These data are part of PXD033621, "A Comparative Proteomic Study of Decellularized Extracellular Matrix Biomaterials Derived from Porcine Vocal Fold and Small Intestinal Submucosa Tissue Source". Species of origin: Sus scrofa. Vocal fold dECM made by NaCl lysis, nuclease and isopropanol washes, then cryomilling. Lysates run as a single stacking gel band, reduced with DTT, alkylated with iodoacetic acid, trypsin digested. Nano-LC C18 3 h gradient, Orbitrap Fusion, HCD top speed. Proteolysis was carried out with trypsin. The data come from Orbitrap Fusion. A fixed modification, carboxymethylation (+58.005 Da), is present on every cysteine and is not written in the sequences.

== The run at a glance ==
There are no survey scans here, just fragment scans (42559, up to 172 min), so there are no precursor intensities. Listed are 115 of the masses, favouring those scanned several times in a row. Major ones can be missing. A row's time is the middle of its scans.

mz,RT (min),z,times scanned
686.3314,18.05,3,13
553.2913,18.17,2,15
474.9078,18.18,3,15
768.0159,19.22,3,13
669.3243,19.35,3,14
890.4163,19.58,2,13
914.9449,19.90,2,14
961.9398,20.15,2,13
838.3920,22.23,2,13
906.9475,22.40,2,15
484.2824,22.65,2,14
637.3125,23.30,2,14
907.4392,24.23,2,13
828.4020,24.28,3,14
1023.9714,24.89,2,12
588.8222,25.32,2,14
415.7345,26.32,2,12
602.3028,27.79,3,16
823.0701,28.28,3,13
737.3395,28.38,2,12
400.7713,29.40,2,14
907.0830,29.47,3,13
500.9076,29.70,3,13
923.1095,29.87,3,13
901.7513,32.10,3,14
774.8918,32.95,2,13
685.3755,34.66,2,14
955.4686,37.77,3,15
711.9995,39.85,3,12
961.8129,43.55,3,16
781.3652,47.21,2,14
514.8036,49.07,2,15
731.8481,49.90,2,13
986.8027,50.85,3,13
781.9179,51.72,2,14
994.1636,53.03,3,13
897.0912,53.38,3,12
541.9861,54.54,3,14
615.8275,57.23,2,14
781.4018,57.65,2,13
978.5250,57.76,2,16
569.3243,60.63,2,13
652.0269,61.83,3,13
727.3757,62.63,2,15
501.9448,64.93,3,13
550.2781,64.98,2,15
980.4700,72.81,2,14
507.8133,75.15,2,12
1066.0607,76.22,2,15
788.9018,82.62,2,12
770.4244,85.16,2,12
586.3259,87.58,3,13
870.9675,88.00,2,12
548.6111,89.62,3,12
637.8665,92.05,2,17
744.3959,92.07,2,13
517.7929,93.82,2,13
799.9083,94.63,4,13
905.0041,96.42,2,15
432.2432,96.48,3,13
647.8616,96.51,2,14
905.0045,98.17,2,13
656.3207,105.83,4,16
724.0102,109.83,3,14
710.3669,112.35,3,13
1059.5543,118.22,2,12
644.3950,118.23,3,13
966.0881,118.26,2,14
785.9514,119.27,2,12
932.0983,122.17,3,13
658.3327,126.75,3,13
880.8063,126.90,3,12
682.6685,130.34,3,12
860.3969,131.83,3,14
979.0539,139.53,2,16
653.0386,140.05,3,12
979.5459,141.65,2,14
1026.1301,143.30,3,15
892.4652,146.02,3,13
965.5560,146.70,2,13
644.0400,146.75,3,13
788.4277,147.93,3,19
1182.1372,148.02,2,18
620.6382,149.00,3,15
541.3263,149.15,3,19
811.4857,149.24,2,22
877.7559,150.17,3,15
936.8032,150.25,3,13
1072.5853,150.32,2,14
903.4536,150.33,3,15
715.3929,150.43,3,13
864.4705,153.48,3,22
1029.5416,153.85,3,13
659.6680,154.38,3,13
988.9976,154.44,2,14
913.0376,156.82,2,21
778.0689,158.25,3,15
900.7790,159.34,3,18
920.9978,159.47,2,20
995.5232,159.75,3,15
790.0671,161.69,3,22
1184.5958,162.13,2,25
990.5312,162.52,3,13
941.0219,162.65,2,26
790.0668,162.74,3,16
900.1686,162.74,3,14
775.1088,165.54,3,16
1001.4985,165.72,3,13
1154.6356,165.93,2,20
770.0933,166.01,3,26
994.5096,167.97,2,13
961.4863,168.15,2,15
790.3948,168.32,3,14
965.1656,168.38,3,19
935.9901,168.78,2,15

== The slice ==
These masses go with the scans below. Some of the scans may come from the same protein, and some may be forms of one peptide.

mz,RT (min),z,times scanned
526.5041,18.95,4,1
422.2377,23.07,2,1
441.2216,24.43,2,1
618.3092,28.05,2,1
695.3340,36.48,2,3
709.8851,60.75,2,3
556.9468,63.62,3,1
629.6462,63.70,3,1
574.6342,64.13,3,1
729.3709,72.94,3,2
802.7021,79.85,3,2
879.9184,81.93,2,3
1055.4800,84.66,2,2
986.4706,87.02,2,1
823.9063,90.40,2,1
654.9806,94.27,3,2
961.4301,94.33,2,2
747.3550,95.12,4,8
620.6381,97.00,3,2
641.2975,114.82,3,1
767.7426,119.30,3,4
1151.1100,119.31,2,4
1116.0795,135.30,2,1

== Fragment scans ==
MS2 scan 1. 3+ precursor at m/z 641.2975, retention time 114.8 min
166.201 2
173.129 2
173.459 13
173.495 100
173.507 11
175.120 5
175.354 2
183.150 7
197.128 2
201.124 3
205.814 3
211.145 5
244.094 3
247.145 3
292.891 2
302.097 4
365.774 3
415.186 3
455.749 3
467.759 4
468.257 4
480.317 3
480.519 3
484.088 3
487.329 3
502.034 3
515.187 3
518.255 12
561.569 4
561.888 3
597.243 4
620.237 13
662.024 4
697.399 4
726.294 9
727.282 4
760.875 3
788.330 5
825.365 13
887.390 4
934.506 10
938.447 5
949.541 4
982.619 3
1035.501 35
What each peak is: y1 (175.12); y4 (597.24); y5 (726.29); y6 (825.37); y7 (938.45); y8 (1035.50); y8(2+) (518.26); b2 (244.09); b5 (620.24); b7 (788.33); b8 (887.39)
Proposed peptide: DQDFNPAVPLVENFCR
Confidence in the match: confident, 99%
Close rivals: none

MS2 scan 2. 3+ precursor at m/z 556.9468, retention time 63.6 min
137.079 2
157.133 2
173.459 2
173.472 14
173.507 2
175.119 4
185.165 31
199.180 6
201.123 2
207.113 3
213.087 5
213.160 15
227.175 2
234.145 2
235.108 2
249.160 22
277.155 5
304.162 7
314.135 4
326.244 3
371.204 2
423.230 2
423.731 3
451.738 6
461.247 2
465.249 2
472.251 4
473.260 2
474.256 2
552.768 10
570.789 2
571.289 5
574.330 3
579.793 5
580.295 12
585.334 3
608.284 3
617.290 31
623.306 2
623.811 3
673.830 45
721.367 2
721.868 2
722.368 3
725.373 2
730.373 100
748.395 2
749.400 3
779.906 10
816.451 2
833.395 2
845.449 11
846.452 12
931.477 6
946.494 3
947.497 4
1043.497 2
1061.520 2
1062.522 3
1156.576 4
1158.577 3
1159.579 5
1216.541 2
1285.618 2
What each peak is: y2 (234.15); y3 (371.20); y4 (472.25); y5 (585.33); y6 (748.40); y7 (845.45); y7(2+) (423.23); y8 (946.49); y9 (1061.52); y10 (1158.58); y10(2+) (579.79); y11(2+) (623.31); b2 (277.16); y10-18(2+) (570.79); a2 (249.16)
Proposed peptide: YIFSPDTPYITHSK
Confidence in the match: confident, 99%
Close rivals: none

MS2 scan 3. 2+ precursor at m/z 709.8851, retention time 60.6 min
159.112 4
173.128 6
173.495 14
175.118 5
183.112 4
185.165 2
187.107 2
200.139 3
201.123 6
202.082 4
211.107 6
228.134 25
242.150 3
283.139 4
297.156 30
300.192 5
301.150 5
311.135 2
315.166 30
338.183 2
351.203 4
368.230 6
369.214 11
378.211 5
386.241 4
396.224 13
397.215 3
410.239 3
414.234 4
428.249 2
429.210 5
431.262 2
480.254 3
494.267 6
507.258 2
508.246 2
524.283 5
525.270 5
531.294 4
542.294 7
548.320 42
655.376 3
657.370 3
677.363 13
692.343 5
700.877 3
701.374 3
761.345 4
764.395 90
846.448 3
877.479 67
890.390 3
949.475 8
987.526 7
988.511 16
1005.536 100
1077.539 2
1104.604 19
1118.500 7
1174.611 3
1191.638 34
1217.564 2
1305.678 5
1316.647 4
What each peak is: y1 (175.12); y2 (338.18); y4 (548.32); y5 (677.36); y6 (764.40); y7 (877.48); y8 (1005.54); y9 (1104.60); y10 (1191.64); y11 (1305.68); b2 (228.13); b3 (315.17); b4 (414.23); b5 (542.29); b6 (655.38); y4-17 (531.29); y8-18 (987.53); y8-17 (988.51); y8-18(2+) (494.27); y10-17 (1174.61); b2-17 (211.11); b3-18 (297.16); b4-18 (396.22); b5-18 (524.28); b5-17 (525.27); a2 (200.14); a4 (386.24); prec-18(2+) (700.88); prec-17(2+) (701.37); internal SV-28 (159.11); internal IS-28 (173.13); internal IS-18 (183.11); internal SV (187.11); internal IS (201.12); internal NS (202.08); internal QI (242.15); internal NSV-18 (283.14); internal NSV (301.15); internal SVQI (428.25); internal NSVQ (429.21)
Proposed peptide: INSVQISEPLYR
Confidence in the match: confident, 99%
Close rivals: none

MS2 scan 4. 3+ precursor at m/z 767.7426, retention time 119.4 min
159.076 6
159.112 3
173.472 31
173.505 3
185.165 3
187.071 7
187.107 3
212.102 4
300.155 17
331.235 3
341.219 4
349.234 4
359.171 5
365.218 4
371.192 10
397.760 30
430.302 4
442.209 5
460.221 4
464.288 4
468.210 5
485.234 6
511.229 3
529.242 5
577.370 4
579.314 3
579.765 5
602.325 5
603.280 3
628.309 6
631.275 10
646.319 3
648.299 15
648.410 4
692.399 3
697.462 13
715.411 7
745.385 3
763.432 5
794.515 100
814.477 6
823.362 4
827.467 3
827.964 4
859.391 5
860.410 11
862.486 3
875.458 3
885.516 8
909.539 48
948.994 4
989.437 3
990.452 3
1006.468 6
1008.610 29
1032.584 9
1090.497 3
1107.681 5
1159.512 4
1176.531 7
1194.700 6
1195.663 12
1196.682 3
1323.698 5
What each peak is: y3 (331.24); y4 (430.30); y7 (697.46); y7(2+) (349.23); y8 (794.52); y8(2+) (397.76); y9 (909.54); y10 (1008.61); y11 (1107.68); y12 (1194.70); y16(2+) (827.47); b2 (187.07); b3 (300.16); b4 (371.19); b5 (485.23); b6 (648.30); b8 (859.39); b9 (1006.47); b5-17 (468.21); b6-17 (631.28); b9-17 (989.44); b11-18 (1176.53); a2 (159.08); internal SV-28 (159.11); internal SV (187.11); internal PN (212.10); internal PNF (359.17); internal PPAV (365.22); internal PNFT (460.22); internal PPAVV (464.29); internal PPAVVL (577.37); internal PNFTSV (646.32); y16(2+) iso1 (827.96)
Proposed peptide: DALANYPNFTSVVDPPAVVLAK
Confidence in the match: confident, 99%
Close rivals: none
Apparently also in the isolation window: VIQYFAVIAAIGDR, 2+, precursor 768.43. Ions: b3 (341.22); y6 (602.33); y7 (715.41); y8 (814.48); y9 (885.52); y10 (1032.58); y12 (1323.70)

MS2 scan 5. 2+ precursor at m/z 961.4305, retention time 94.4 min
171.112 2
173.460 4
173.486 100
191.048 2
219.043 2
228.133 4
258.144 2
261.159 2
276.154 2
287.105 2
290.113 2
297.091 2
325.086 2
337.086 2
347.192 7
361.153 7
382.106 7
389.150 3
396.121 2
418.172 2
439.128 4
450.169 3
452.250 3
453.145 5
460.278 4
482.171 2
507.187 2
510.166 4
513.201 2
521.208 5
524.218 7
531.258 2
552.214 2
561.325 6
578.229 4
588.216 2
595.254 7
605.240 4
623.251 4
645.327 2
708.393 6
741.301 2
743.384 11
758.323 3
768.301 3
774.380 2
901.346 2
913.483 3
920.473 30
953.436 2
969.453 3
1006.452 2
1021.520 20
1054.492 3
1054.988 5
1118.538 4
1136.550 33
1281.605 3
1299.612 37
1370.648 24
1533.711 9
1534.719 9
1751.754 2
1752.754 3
What each peak is: y2 (276.15); y3 (347.19); y4 (460.28); y5 (561.33); y6 (708.39); y8 (920.47); y9 (1021.52); y10 (1136.55); y11 (1299.61); y12 (1370.65); y13 (1533.71); y15 (1751.75); b2 (171.11); b3 (228.13); b4 (389.15); b5 (552.21); b6 (623.25); b8 (901.35); y2-18 (258.14); y10-18 (1118.54); y11-18 (1281.61); b6-18 (605.24); b7-18 (768.30); a4 (361.15); a5 (524.22); a6 (595.25); internal GC-28 (191.05); internal GC (219.04); internal CY-28 (297.09); internal CY (325.09); internal GCY (382.11); internal CYA (396.12); internal GCYA (453.15); internal YAYD (513.20); internal PDFTLA (645.33); y13 iso1 (1534.72); y15 iso1 (1752.75)
Proposed peptide: GIGCYAYDTPDFTLAEK
Confidence in the match: confident, 99%
Close rivals: none

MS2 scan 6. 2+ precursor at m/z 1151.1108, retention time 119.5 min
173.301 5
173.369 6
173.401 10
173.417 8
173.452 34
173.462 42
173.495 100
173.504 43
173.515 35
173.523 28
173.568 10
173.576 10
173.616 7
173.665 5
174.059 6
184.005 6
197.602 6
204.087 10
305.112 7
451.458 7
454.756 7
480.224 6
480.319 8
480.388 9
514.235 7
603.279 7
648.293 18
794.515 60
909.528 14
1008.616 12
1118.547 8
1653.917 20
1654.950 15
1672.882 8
Same neutral mass as scan 4, in a different charge state and at about the same time. Recurring here: scan 4's b6, y8, y9 and y10.
What each peak is: y8 (794.52); y9 (909.53); y10 (1008.62); y16 (1653.92); b6 (648.29); internal PAVVL (480.32)
Proposed peptide: DALANYPNFTSVVDPPAVVLAK
Confidence in the match: possible, 60%
Close rivals: none

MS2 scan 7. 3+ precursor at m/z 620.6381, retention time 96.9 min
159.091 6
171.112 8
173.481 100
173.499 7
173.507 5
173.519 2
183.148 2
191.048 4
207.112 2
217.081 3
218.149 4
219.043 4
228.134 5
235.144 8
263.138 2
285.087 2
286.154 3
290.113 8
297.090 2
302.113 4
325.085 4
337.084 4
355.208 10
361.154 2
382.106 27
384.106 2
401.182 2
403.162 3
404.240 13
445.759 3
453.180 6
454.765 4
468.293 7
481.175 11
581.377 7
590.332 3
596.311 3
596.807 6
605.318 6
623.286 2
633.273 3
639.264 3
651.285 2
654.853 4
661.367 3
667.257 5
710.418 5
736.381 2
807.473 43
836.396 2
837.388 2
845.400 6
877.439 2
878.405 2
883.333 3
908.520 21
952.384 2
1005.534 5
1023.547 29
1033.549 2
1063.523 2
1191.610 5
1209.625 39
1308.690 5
What each peak is: y2 (218.15); y3 (355.21); y4 (468.29); y5 (581.38); y6 (710.42); y7 (807.47); y7(2+) (404.24); y8 (908.52); y8(2+) (454.77); y9 (1023.55); y10 (1209.63); y10(2+) (605.32); y11 (1308.69); y11(2+) (654.85); y12(2+) (736.38); y14(2+) (845.40); b2 (171.11); b3 (228.13); b6 (651.29); b8 (952.38); y8-18(2+) (445.76); y9-18 (1005.53); y10-18 (1191.61); y10-18(2+) (596.31); y10-17(2+) (596.81); y14-18(2+) (836.40); b6-18 (633.27); a6 (623.29); internal GC-28 (191.05); internal DT (217.08); internal GC (219.04); internal YV-28 (235.14); internal YV (263.14); internal VW (286.15); internal CY-28 (297.09); internal WD (302.11); internal CY (325.09); internal GCY (382.11); internal VWD (401.18); internal WDT (403.16); internal GCYV (481.18); internal PEILH (590.33); internal PEILHA (661.37); imm W (159.09)
Proposed peptide: GIGCYVWDTPEILHAK
Confidence in the match: confident, 99%
Close rivals: none

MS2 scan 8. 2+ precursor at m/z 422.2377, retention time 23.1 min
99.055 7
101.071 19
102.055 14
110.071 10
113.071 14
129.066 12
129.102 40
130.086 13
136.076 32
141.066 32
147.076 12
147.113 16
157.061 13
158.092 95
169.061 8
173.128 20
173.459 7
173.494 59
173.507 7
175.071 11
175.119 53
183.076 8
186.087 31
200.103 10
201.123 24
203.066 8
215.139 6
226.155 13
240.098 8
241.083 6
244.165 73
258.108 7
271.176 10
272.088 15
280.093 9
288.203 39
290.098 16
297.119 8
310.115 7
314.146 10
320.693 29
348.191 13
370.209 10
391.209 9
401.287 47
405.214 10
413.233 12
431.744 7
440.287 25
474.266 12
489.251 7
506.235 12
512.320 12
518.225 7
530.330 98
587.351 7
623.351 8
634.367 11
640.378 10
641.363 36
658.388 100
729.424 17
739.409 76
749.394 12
What each peak is: y1 (175.12); y2 (288.20); y3 (401.29); y4 (530.33); y5 (658.39); y6 (729.42); b2 (186.09); b3 (314.15); y2-17 (271.18); y4-18 (512.32); y5-18 (640.38); y5-17 (641.36); y5-18(2+) (320.69); b2-17 (169.06); b3-17 (297.12); a2 (158.09); prec-18(2+) (413.23); internal AQ (200.10); internal QE-18 (240.10); internal QE (258.11); imm Q (101.07); imm E (102.06)
Proposed peptide: NAQEILR
Confidence in the match: confident, 99%
Close rivals: none

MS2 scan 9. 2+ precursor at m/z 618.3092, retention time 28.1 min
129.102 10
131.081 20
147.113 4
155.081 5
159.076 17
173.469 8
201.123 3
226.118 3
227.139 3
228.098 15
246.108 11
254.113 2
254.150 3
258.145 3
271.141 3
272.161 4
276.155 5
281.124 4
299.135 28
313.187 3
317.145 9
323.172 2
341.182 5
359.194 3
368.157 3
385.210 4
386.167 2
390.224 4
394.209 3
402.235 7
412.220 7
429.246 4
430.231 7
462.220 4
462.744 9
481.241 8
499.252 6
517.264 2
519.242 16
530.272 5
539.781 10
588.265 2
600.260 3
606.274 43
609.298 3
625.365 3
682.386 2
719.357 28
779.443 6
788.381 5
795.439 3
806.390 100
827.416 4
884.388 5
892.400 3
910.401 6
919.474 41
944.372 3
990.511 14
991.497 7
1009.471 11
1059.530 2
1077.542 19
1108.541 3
What each peak is: y1 (147.11); y2 (276.16); y4 (462.22); y5 (519.24); y6 (606.27); y7 (719.36); y8 (806.39); y9 (919.47); y10 (990.51); y11 (1077.54); b2 (159.08); b3 (246.11); b4 (317.15); b5 (430.23); b6 (517.26); y1-18 (129.10); y2-18 (258.15); y6-18 (588.27); y8-18 (788.38); y11-18 (1059.53); y11-18(2+) (530.27); b3-18 (228.10); b4-18 (299.14); b5-18 (412.22); b6-18 (499.25); a2 (131.08); a5 (402.24); prec-18(2+) (609.30); internal LS (201.12); internal SAL-18 (254.15); internal SAL (272.16); internal SALS (359.19)
Proposed peptide: SASALSISGGEEK
Confidence in the match: confident, 99%
Close rivals: none

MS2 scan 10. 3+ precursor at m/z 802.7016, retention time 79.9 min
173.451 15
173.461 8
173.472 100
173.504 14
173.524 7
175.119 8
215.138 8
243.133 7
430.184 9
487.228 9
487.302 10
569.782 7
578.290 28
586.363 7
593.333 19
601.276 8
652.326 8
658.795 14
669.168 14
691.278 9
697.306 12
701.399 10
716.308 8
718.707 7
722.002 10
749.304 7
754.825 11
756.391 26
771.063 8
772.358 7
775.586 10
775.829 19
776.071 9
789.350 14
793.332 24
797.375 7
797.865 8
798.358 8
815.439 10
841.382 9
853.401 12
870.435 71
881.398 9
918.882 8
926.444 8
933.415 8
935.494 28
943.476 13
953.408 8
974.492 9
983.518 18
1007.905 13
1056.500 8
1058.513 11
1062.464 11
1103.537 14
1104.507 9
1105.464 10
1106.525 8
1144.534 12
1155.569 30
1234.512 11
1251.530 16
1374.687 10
What each peak is: y1 (175.12); y4 (487.30); y5 (586.36); y6 (701.40); y7 (815.44); y9 (1058.51); y10 (1155.57); y10(2+) (578.29); b9 (1251.53); y10-17(2+) (569.78); b5-18 (652.33); b9-17 (1234.51)
Proposed peptide: QYLHQWSCFPDQNDVIQAR
Confidence in the match: probable, 90%
Close rivals: none

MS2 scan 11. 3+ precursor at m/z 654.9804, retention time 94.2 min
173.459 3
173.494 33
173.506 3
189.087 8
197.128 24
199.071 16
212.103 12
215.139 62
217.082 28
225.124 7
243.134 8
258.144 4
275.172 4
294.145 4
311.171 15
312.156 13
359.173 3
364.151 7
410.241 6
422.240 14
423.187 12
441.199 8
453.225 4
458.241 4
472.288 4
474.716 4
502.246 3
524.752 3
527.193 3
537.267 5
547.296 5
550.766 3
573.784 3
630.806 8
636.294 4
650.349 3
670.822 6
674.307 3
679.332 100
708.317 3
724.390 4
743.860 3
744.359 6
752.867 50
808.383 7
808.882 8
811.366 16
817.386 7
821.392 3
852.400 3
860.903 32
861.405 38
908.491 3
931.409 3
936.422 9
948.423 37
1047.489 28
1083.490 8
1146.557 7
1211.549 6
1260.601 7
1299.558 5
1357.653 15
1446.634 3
What each peak is: y2 (275.17); y3 (422.24); y4 (537.27); y5 (650.35); y6 (811.37); y7 (948.42); y7(2+) (474.72); y8 (1047.49); y9 (1146.56); y9(2+) (573.78); y10 (1260.60); y10(2+) (630.81); y11 (1357.65); y11(2+) (679.33); y12(2+) (752.87); y14(2+) (860.90); b2 (243.13); y2-17 (258.14); y11-17(2+) (670.82); y12-18(2+) (743.86); y12-17(2+) (744.36); y13-18(2+) (808.38); b2-18 (225.12); b3-18 (312.16); b4-18 (441.20); a2 (215.14); internal SE-28 (189.09); internal SE-18 (199.07); internal PN (212.10); internal SE (217.08); internal PNV (311.17); internal FPN (359.17); internal SEF (364.15); internal PNVV (410.24); internal FPNV (458.24); internal HCLD (527.19); internal PNVVH (547.30); internal PNVVHC (708.32); y13-18(2+) iso1 (808.88); y14(2+) iso1 (861.41)
Proposed peptide: EISEFPNVVHCLDFQK
Confidence in the match: confident, 99%
Close rivals: none

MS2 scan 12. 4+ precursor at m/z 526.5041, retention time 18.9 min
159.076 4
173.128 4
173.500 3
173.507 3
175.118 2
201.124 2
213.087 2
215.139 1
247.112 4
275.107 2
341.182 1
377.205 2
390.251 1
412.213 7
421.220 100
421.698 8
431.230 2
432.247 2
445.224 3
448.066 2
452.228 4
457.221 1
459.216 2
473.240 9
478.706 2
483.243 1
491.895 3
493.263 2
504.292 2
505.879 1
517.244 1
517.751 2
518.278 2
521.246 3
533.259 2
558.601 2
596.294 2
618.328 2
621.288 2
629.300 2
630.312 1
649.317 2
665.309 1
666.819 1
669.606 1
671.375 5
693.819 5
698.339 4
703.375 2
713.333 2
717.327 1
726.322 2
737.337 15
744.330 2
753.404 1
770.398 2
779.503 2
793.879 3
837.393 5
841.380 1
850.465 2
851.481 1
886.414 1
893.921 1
What each peak is: y1 (175.12); y8 (886.41); y12(2+) (665.31); y13(2+) (693.82); y14(2+) (737.34); y14(3+) (491.90); y15(2+) (793.88); y16(2+) (837.39); y16(3+) (558.60); y17(3+) (596.29); b2 (159.08); b18(2+) (893.92); b5-18 (412.21)
Proposed peptide: SASALSISGGEEKSEHSEAAR
Confidence in the match: confident, 99%
Close rivals: none

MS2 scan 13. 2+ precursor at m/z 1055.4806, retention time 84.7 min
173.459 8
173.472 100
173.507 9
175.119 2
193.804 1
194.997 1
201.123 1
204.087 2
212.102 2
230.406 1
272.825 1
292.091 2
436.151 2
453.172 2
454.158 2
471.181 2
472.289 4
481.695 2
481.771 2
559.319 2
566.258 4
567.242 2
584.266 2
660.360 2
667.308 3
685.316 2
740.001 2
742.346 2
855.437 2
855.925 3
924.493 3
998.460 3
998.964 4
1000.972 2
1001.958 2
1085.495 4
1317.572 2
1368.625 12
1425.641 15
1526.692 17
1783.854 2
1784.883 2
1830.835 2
What each peak is: y1 (175.12); y4 (472.29); y5 (559.32); y6 (660.36); y8 (924.49); y9 (1085.50); y11 (1368.63); y12 (1425.64); y13 (1526.69); y16 (1783.85); y18(2+) (998.46); b2 (212.10); b5 (471.18); b6 (584.27); b7 (685.32); b8 (742.35); b5-18 (453.17); b5-17 (454.16); b6-18 (566.26); b6-17 (567.24); b7-18 (667.31); y18(2+) iso1 (998.96)
Proposed peptide: NPDGSITGPWCYTTSPTVR
Confidence in the match: confident, 99%
Close rivals: none

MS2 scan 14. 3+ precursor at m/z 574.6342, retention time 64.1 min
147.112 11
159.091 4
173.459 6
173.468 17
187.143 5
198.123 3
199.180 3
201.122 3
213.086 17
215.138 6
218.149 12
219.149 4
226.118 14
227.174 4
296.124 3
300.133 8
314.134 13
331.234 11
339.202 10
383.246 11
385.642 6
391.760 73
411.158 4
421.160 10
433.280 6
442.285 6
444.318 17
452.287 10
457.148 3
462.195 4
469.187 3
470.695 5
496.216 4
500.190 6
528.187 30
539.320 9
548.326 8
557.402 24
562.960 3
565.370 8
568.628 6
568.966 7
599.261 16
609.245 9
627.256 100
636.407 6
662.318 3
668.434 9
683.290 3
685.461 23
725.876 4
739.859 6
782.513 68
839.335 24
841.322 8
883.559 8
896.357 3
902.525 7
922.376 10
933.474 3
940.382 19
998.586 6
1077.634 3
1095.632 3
What each peak is: y1 (147.11); y2 (218.15); y3 (331.23); y4 (444.32); y5 (557.40); y6 (685.46); y7 (782.51); y7(2+) (391.76); y8 (883.56); y8(2+) (442.29); y9 (998.59); y10 (1095.63); y10(2+) (548.33); b4 (457.15); b5 (528.19); b6 (627.26); b6(2+) (314.13); b8 (839.34); b9 (940.38); b9(2+) (470.70); y2-17 (201.12); y6-17 (668.43); y7-17(2+) (383.25); y8-18(2+) (433.28); y10-18 (1077.63); y10-18(2+) (539.32); b6-18 (609.25); b9-18 (922.38); a5 (500.19); a6 (599.26); prec-18(3+) (568.63); internal PQ-28 (198.12); internal IL-28 (199.18); internal PD (213.09); internal PQ (226.12); internal IL (227.17); internal PQI (339.20); internal PQIL (452.29); internal CHAV (469.19); internal PQILL (565.37); internal PQILLA (636.41); prec-18(3+) iso1 (568.97)
Proposed peptide: GTCHAVPDTPQILLAK
Confidence in the match: confident, 99%
Close rivals: none

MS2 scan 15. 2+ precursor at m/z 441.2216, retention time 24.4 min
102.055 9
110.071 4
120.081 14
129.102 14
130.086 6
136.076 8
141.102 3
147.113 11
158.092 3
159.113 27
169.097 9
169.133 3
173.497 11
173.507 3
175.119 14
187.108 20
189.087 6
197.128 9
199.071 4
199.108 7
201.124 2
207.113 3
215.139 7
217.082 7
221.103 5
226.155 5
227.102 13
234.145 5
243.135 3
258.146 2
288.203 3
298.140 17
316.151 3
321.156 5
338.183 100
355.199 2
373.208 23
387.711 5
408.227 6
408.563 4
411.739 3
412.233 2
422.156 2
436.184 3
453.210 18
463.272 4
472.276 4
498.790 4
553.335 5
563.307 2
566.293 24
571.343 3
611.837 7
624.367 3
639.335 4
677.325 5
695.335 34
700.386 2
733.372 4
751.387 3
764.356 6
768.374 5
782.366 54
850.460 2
What each peak is: y1 (175.12); y2 (338.18); y3 (453.21); y4 (566.29); y5 (695.34); y6 (782.37); b2 (187.11); b3 (316.15); y1-17 (158.09); y2-17 (321.16); y3-17 (436.18); y5-18 (677.33); y6-18 (764.36); b2-18 (169.10); b3-18 (298.14); a2 (159.11); internal SE-28 (189.09); internal SE-18 (199.07); internal EI-28 (215.14); internal SE (217.08); internal EI (243.14); imm E (102.06); imm Y (136.08)
Proposed peptide: VSEIDYR
Confidence in the match: confident, 99%
Close rivals: none

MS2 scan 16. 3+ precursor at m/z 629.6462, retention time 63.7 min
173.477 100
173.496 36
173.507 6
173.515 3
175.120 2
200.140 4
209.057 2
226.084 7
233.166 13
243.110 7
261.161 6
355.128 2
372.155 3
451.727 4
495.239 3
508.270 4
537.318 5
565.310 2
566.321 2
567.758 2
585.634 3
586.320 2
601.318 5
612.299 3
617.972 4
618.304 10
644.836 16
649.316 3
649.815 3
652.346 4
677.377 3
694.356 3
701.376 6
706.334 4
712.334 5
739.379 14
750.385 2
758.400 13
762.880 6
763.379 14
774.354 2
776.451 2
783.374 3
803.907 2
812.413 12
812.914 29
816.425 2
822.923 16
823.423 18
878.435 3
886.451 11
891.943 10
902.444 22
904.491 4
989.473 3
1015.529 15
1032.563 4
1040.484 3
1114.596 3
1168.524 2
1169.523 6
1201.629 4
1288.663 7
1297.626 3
What each peak is: y4 (537.32); y5 (652.35); y6 (739.38); y7 (902.44); y7(2+) (451.73); y8 (1015.53); y8(2+) (508.27); y9 (1114.60); y10 (1201.63); y10(2+) (601.32); y11 (1288.66); y11(2+) (644.84); y12(2+) (701.38); y13(2+) (758.40); y14(2+) (822.92); b2 (243.11); b3 (372.16); y15-17(2+) (878.44); b2-17 (226.08); b3-17 (355.13); y14(2+) iso1 (823.42)
Proposed peptide: NQENISSVLYSDSFRK
Confidence in the match: confident, 99%
Close rivals: none

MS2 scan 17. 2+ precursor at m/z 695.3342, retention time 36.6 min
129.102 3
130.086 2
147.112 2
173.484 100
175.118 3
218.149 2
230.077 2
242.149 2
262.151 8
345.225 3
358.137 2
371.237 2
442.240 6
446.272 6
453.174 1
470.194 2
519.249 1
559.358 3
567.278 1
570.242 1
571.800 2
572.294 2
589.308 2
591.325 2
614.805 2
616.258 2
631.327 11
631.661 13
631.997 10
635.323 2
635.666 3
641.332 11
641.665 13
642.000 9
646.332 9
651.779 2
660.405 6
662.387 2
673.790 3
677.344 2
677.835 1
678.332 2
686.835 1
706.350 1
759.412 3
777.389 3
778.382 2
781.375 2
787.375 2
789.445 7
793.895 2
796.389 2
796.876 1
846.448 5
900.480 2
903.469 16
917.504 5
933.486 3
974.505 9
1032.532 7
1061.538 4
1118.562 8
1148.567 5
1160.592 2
What each peak is: y1 (175.12); y3 (345.23); y4 (446.27); y5 (559.36); y6 (660.41); y7 (789.45); y8 (917.50); y9 (1032.53); y10 (1160.59); b2 (230.08); b3 (358.14); y8-17 (900.48); y10-18(2+) (571.80)
Proposed peptide: NDQDQETITGLR
Confidence in the match: probable, 90%
Close rivals: none

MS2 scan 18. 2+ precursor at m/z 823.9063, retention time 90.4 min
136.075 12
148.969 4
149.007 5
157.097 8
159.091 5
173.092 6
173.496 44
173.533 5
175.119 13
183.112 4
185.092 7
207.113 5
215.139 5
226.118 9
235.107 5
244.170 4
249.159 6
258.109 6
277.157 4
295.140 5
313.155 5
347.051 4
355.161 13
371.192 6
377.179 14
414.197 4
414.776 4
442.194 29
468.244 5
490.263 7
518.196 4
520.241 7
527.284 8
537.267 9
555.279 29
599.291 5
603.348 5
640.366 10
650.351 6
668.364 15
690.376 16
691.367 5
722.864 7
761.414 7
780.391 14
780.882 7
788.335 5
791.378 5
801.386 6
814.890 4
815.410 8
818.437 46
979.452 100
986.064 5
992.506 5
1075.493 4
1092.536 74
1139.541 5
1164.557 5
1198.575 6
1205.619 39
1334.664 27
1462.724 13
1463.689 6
What each peak is: y1 (175.12); y3 (377.18); y4 (490.26); y5 (603.35); y6 (690.38); y7 (761.41); y8 (818.44); y9 (979.45); y10 (1092.54); y11 (1205.62); y12 (1334.66); y13 (1462.72); y14(2+) (780.39); b2 (185.09); b3 (313.16); b4 (442.19); b5 (555.28); b6 (668.36); y13-18(2+) (722.86); b3-18 (295.14); b5-18 (537.27); b6-18 (650.35); b11-18 (1139.54); a2 (157.10); a4 (414.20); a5 (527.28); a6 (640.37); internal PQ (226.12); internal QE (258.11); internal PQE (355.16); internal QEL (371.19); internal PQEL (468.24)
Proposed peptide: SPQELLCGASLISDR
Confidence in the match: confident, 99%
Close rivals: none

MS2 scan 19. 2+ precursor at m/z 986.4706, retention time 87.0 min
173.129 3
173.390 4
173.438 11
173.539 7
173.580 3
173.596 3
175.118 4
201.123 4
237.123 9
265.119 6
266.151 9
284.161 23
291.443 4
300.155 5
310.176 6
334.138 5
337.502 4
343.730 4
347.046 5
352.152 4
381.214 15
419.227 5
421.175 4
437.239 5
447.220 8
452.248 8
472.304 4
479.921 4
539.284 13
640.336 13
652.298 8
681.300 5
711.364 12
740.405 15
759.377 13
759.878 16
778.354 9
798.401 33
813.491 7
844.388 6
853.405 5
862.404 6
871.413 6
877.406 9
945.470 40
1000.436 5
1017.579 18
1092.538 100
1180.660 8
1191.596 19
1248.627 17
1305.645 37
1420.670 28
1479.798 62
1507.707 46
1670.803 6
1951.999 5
What each peak is: y2 (310.18); y3 (381.21); y4 (452.25); y5 (539.28); y6 (640.34); y7 (711.36); y8 (798.40); y9 (945.47); y10 (1092.54); y11 (1191.60); y12 (1248.63); y13 (1305.65); y14 (1420.67); y15 (1507.71); b2 (201.12); y17-18(2+) (877.41); b3-18 (284.16); b4-18 (447.22); b9-18 (862.40); a2 (173.13); internal TY-28 (237.12); internal TY (265.12); internal STY-18 (334.14); internal STY (352.15)
Proposed peptide: LSTYSDGGVFFSATSAAYK
Confidence in the match: confident, 99%
Close rivals: none

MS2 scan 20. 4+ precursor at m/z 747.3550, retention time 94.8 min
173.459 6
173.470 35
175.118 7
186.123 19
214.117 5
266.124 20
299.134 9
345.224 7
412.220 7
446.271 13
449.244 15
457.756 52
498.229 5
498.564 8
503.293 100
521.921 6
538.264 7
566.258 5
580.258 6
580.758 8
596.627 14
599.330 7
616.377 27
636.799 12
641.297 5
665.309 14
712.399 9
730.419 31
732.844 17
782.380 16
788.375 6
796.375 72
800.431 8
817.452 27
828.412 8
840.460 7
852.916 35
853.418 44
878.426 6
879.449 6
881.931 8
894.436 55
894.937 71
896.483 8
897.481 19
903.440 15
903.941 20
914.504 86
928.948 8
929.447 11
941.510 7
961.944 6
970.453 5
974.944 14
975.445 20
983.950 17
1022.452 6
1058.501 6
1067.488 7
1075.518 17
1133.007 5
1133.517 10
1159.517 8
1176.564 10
What each peak is: none
Proposed peptide: no peptide assigned

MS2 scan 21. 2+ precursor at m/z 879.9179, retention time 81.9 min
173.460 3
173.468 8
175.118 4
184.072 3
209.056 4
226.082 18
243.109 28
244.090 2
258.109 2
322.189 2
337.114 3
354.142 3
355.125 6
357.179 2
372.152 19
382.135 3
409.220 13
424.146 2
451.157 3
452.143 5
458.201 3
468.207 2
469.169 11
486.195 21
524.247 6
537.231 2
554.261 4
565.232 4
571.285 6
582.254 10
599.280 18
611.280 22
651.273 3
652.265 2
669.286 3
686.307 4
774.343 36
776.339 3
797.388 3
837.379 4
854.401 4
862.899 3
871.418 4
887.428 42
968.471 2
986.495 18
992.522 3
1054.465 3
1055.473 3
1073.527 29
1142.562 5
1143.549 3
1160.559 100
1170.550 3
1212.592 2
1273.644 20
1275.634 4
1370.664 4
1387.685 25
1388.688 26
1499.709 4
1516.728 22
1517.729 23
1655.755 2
Compared with scan 16, this peptide measures about 128.10 Da lighter. The peaks in common include scan 16's b2 and b3. Shifted by that mass: that scan's y4 to 409.22 (y3 here), y5 to 524.25 (y4 here), y6 to 611.28 (y5 here), y7 to 774.34 (y6 here), y8 to 887.43 (y7 here).
What each peak is: y1 (175.12); y2 (322.19); y3 (409.22); y4 (524.25); y5 (611.28); y6 (774.34); y7 (887.43); y8 (986.50); y9 (1073.53); y10 (1160.56); y11 (1273.64); y12 (1387.69); y13 (1516.73); b2 (243.11); b3 (372.15); b4 (486.20); b5 (599.28); b6 (686.31); y12-17 (1370.66); y13-17 (1499.71); b2-17 (226.08); b3-18 (354.14); b3-17 (355.13); b4-17 (469.17); b5-17 (582.25); b6-17 (669.29); b8-18 (854.40); b9-17 (968.47); a4 (458.20); a5 (571.29); internal QE (258.11); internal ENI (357.18); y12 iso1 (1388.69); y13 iso1 (1517.73)
Proposed peptide: NQENISSVLYSDSFR
Confidence in the match: confident, 99%
Close rivals: none

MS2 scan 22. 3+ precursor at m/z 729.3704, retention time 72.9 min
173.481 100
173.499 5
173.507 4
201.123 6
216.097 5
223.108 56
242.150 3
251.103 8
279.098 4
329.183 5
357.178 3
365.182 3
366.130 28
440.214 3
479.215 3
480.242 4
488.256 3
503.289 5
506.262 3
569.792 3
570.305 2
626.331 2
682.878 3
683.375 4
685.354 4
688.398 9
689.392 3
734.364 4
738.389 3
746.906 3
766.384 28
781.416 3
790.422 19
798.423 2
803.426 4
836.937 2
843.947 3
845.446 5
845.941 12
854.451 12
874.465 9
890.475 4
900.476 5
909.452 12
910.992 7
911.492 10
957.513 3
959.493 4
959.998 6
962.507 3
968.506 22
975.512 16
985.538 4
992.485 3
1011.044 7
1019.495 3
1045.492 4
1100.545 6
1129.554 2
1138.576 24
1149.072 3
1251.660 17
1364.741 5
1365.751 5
What each peak is: y6 (688.40); y7 (803.43); y8 (874.47); y9 (975.51); y9(2+) (488.26); y10 (1138.58); y10(2+) (569.79); y11 (1251.66); y11(2+) (626.33); y12 (1364.74); y12(2+) (682.88); y13(2+) (746.91); y14(2+) (790.42); y15(2+) (854.45); y16(2+) (910.99); y17(2+) (968.51); b2 (251.10); b3 (366.13); b4 (479.22); y13-17(2+) (738.39); y14-18(2+) (781.42); y15-18(2+) (845.45); y15-17(2+) (845.94); y17-18(2+) (959.49); y17-17(2+) (960.00); a2 (223.11); internal QS (216.10); internal LQ (242.15); internal YD (279.10); internal LQS (329.18); internal DLQ (357.18); y12(2+) iso1 (683.38); y16(2+) iso1 (911.49); y12 iso1 (1365.75)
Proposed peptide: SYDLQSQILYTADGKENLK
Confidence in the match: confident, 99%
Close rivals: none

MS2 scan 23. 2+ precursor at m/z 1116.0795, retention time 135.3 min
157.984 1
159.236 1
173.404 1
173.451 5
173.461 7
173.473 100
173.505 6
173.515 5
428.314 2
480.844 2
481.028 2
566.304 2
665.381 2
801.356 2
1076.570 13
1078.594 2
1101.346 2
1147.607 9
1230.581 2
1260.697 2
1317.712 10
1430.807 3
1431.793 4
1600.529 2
What each peak is: y4 (566.30); y5 (665.38); y8 (1076.57); y9 (1147.61); y10 (1260.70); y11 (1317.71); y12 (1430.81); b8 (801.36)
Proposed peptide: IVEGSDAEIGLAPWQVMIFR
Confidence in the match: probable, 90%
Close rivals: none

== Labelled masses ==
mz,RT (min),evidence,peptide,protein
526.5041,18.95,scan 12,SASALSISGGEEKSEHSEAAR,Nebulin isoform 3 (A0A481BBQ7)
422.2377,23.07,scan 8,NAQEILR,Nebulin isoform 3 (A0A481BBQ7)
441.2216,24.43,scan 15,VSEIDYR,Nebulin isoform 3 (A0A481BBQ7)
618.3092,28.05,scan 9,SASALSISGGEEK,Nebulin isoform 3 (A0A481BBQ7)
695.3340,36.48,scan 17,NDQDQETITGLR,Nebulin isoform 3 (A0A481BBQ7)
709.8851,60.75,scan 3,INSVQISEPLYR,Nebulin isoform 3 (A0A481BBQ7)
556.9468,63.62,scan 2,YIFSPDTPYITHSK,Nebulin isoform 3 (A0A481BBQ7)
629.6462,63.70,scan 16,NQENISSVLYSDSFRK,Nebulin isoform 3 (A0A481BBQ7)
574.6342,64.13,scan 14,GTCHAVPDTPQILLAK,Nebulin isoform 3 (A0A481BBQ7)
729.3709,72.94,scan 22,SYDLQSQILYTADGKENLK,Nebulin isoform 3 (A0A481BBQ7)
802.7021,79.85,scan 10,QYLHQWSCFPDQNDVIQAR,Nebulin isoform 3 (A0A481BBQ7)
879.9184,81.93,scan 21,NQENISSVLYSDSFR,Nebulin isoform 3 (A0A481BBQ7)
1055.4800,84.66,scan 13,NPDGSITGPWCYTTSPTVR,F2
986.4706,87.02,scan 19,LSTYSDGGVFFSATSAAYK,Nebulin isoform 3 (A0A481BBQ7)
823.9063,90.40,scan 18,SPQELLCGASLISDR,F2
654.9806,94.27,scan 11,EISEFPNVVHCLDFQK,Nebulin isoform 3 (A0A481BBQ7)
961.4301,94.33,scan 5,GIGCYAYDTPDFTLAEK,Nebulin isoform 3 (A0A481BBQ7)
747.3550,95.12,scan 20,not assigned,-
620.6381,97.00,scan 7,GIGCYVWDTPEILHAK,Nebulin isoform 3 (A0A481BBQ7)
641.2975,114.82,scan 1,DQDFNPAVPLVENFCR,F2
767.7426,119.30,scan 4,DALANYPNFTSVVDPPAVVLAK,Nebulin isoform 3 (A0A481BBQ7)
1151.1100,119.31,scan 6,DALANYPNFTSVVDPPAVVLAK (uncertain),"Nebulin isoform 3 (A0A481BBQ7), if the peptide is right"
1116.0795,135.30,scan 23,IVEGSDAEIGLAPWQVMIFR,F2

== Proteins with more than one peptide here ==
- Scans 1, 13, 18 and 23: 4 peptides of Prothrombin (F2, Q19AZ8). These scans cover residues 160-178, 249-264, 365-384 and 386-400 of its 623 residues.
- Scans 2, 3, 4, 5, 7, 8, 9, 10, 11, 12, 14, 15, 16, 17, 19, 21 and 22: 17 peptides of Nebulin isoform 3 (A0A481BBQ7). These scans cover residues 3656-3667, 3812-3830, 3866-3872, 4363-4384, 4407-4420, 4483-4498, 4597-4615, 4780-4786, 4825-4840, 5318-5334, 5599-5614, 6428-6443, 6523-6534 and 6575-6614 of its 6704 residues. Scan 6 may belong here too.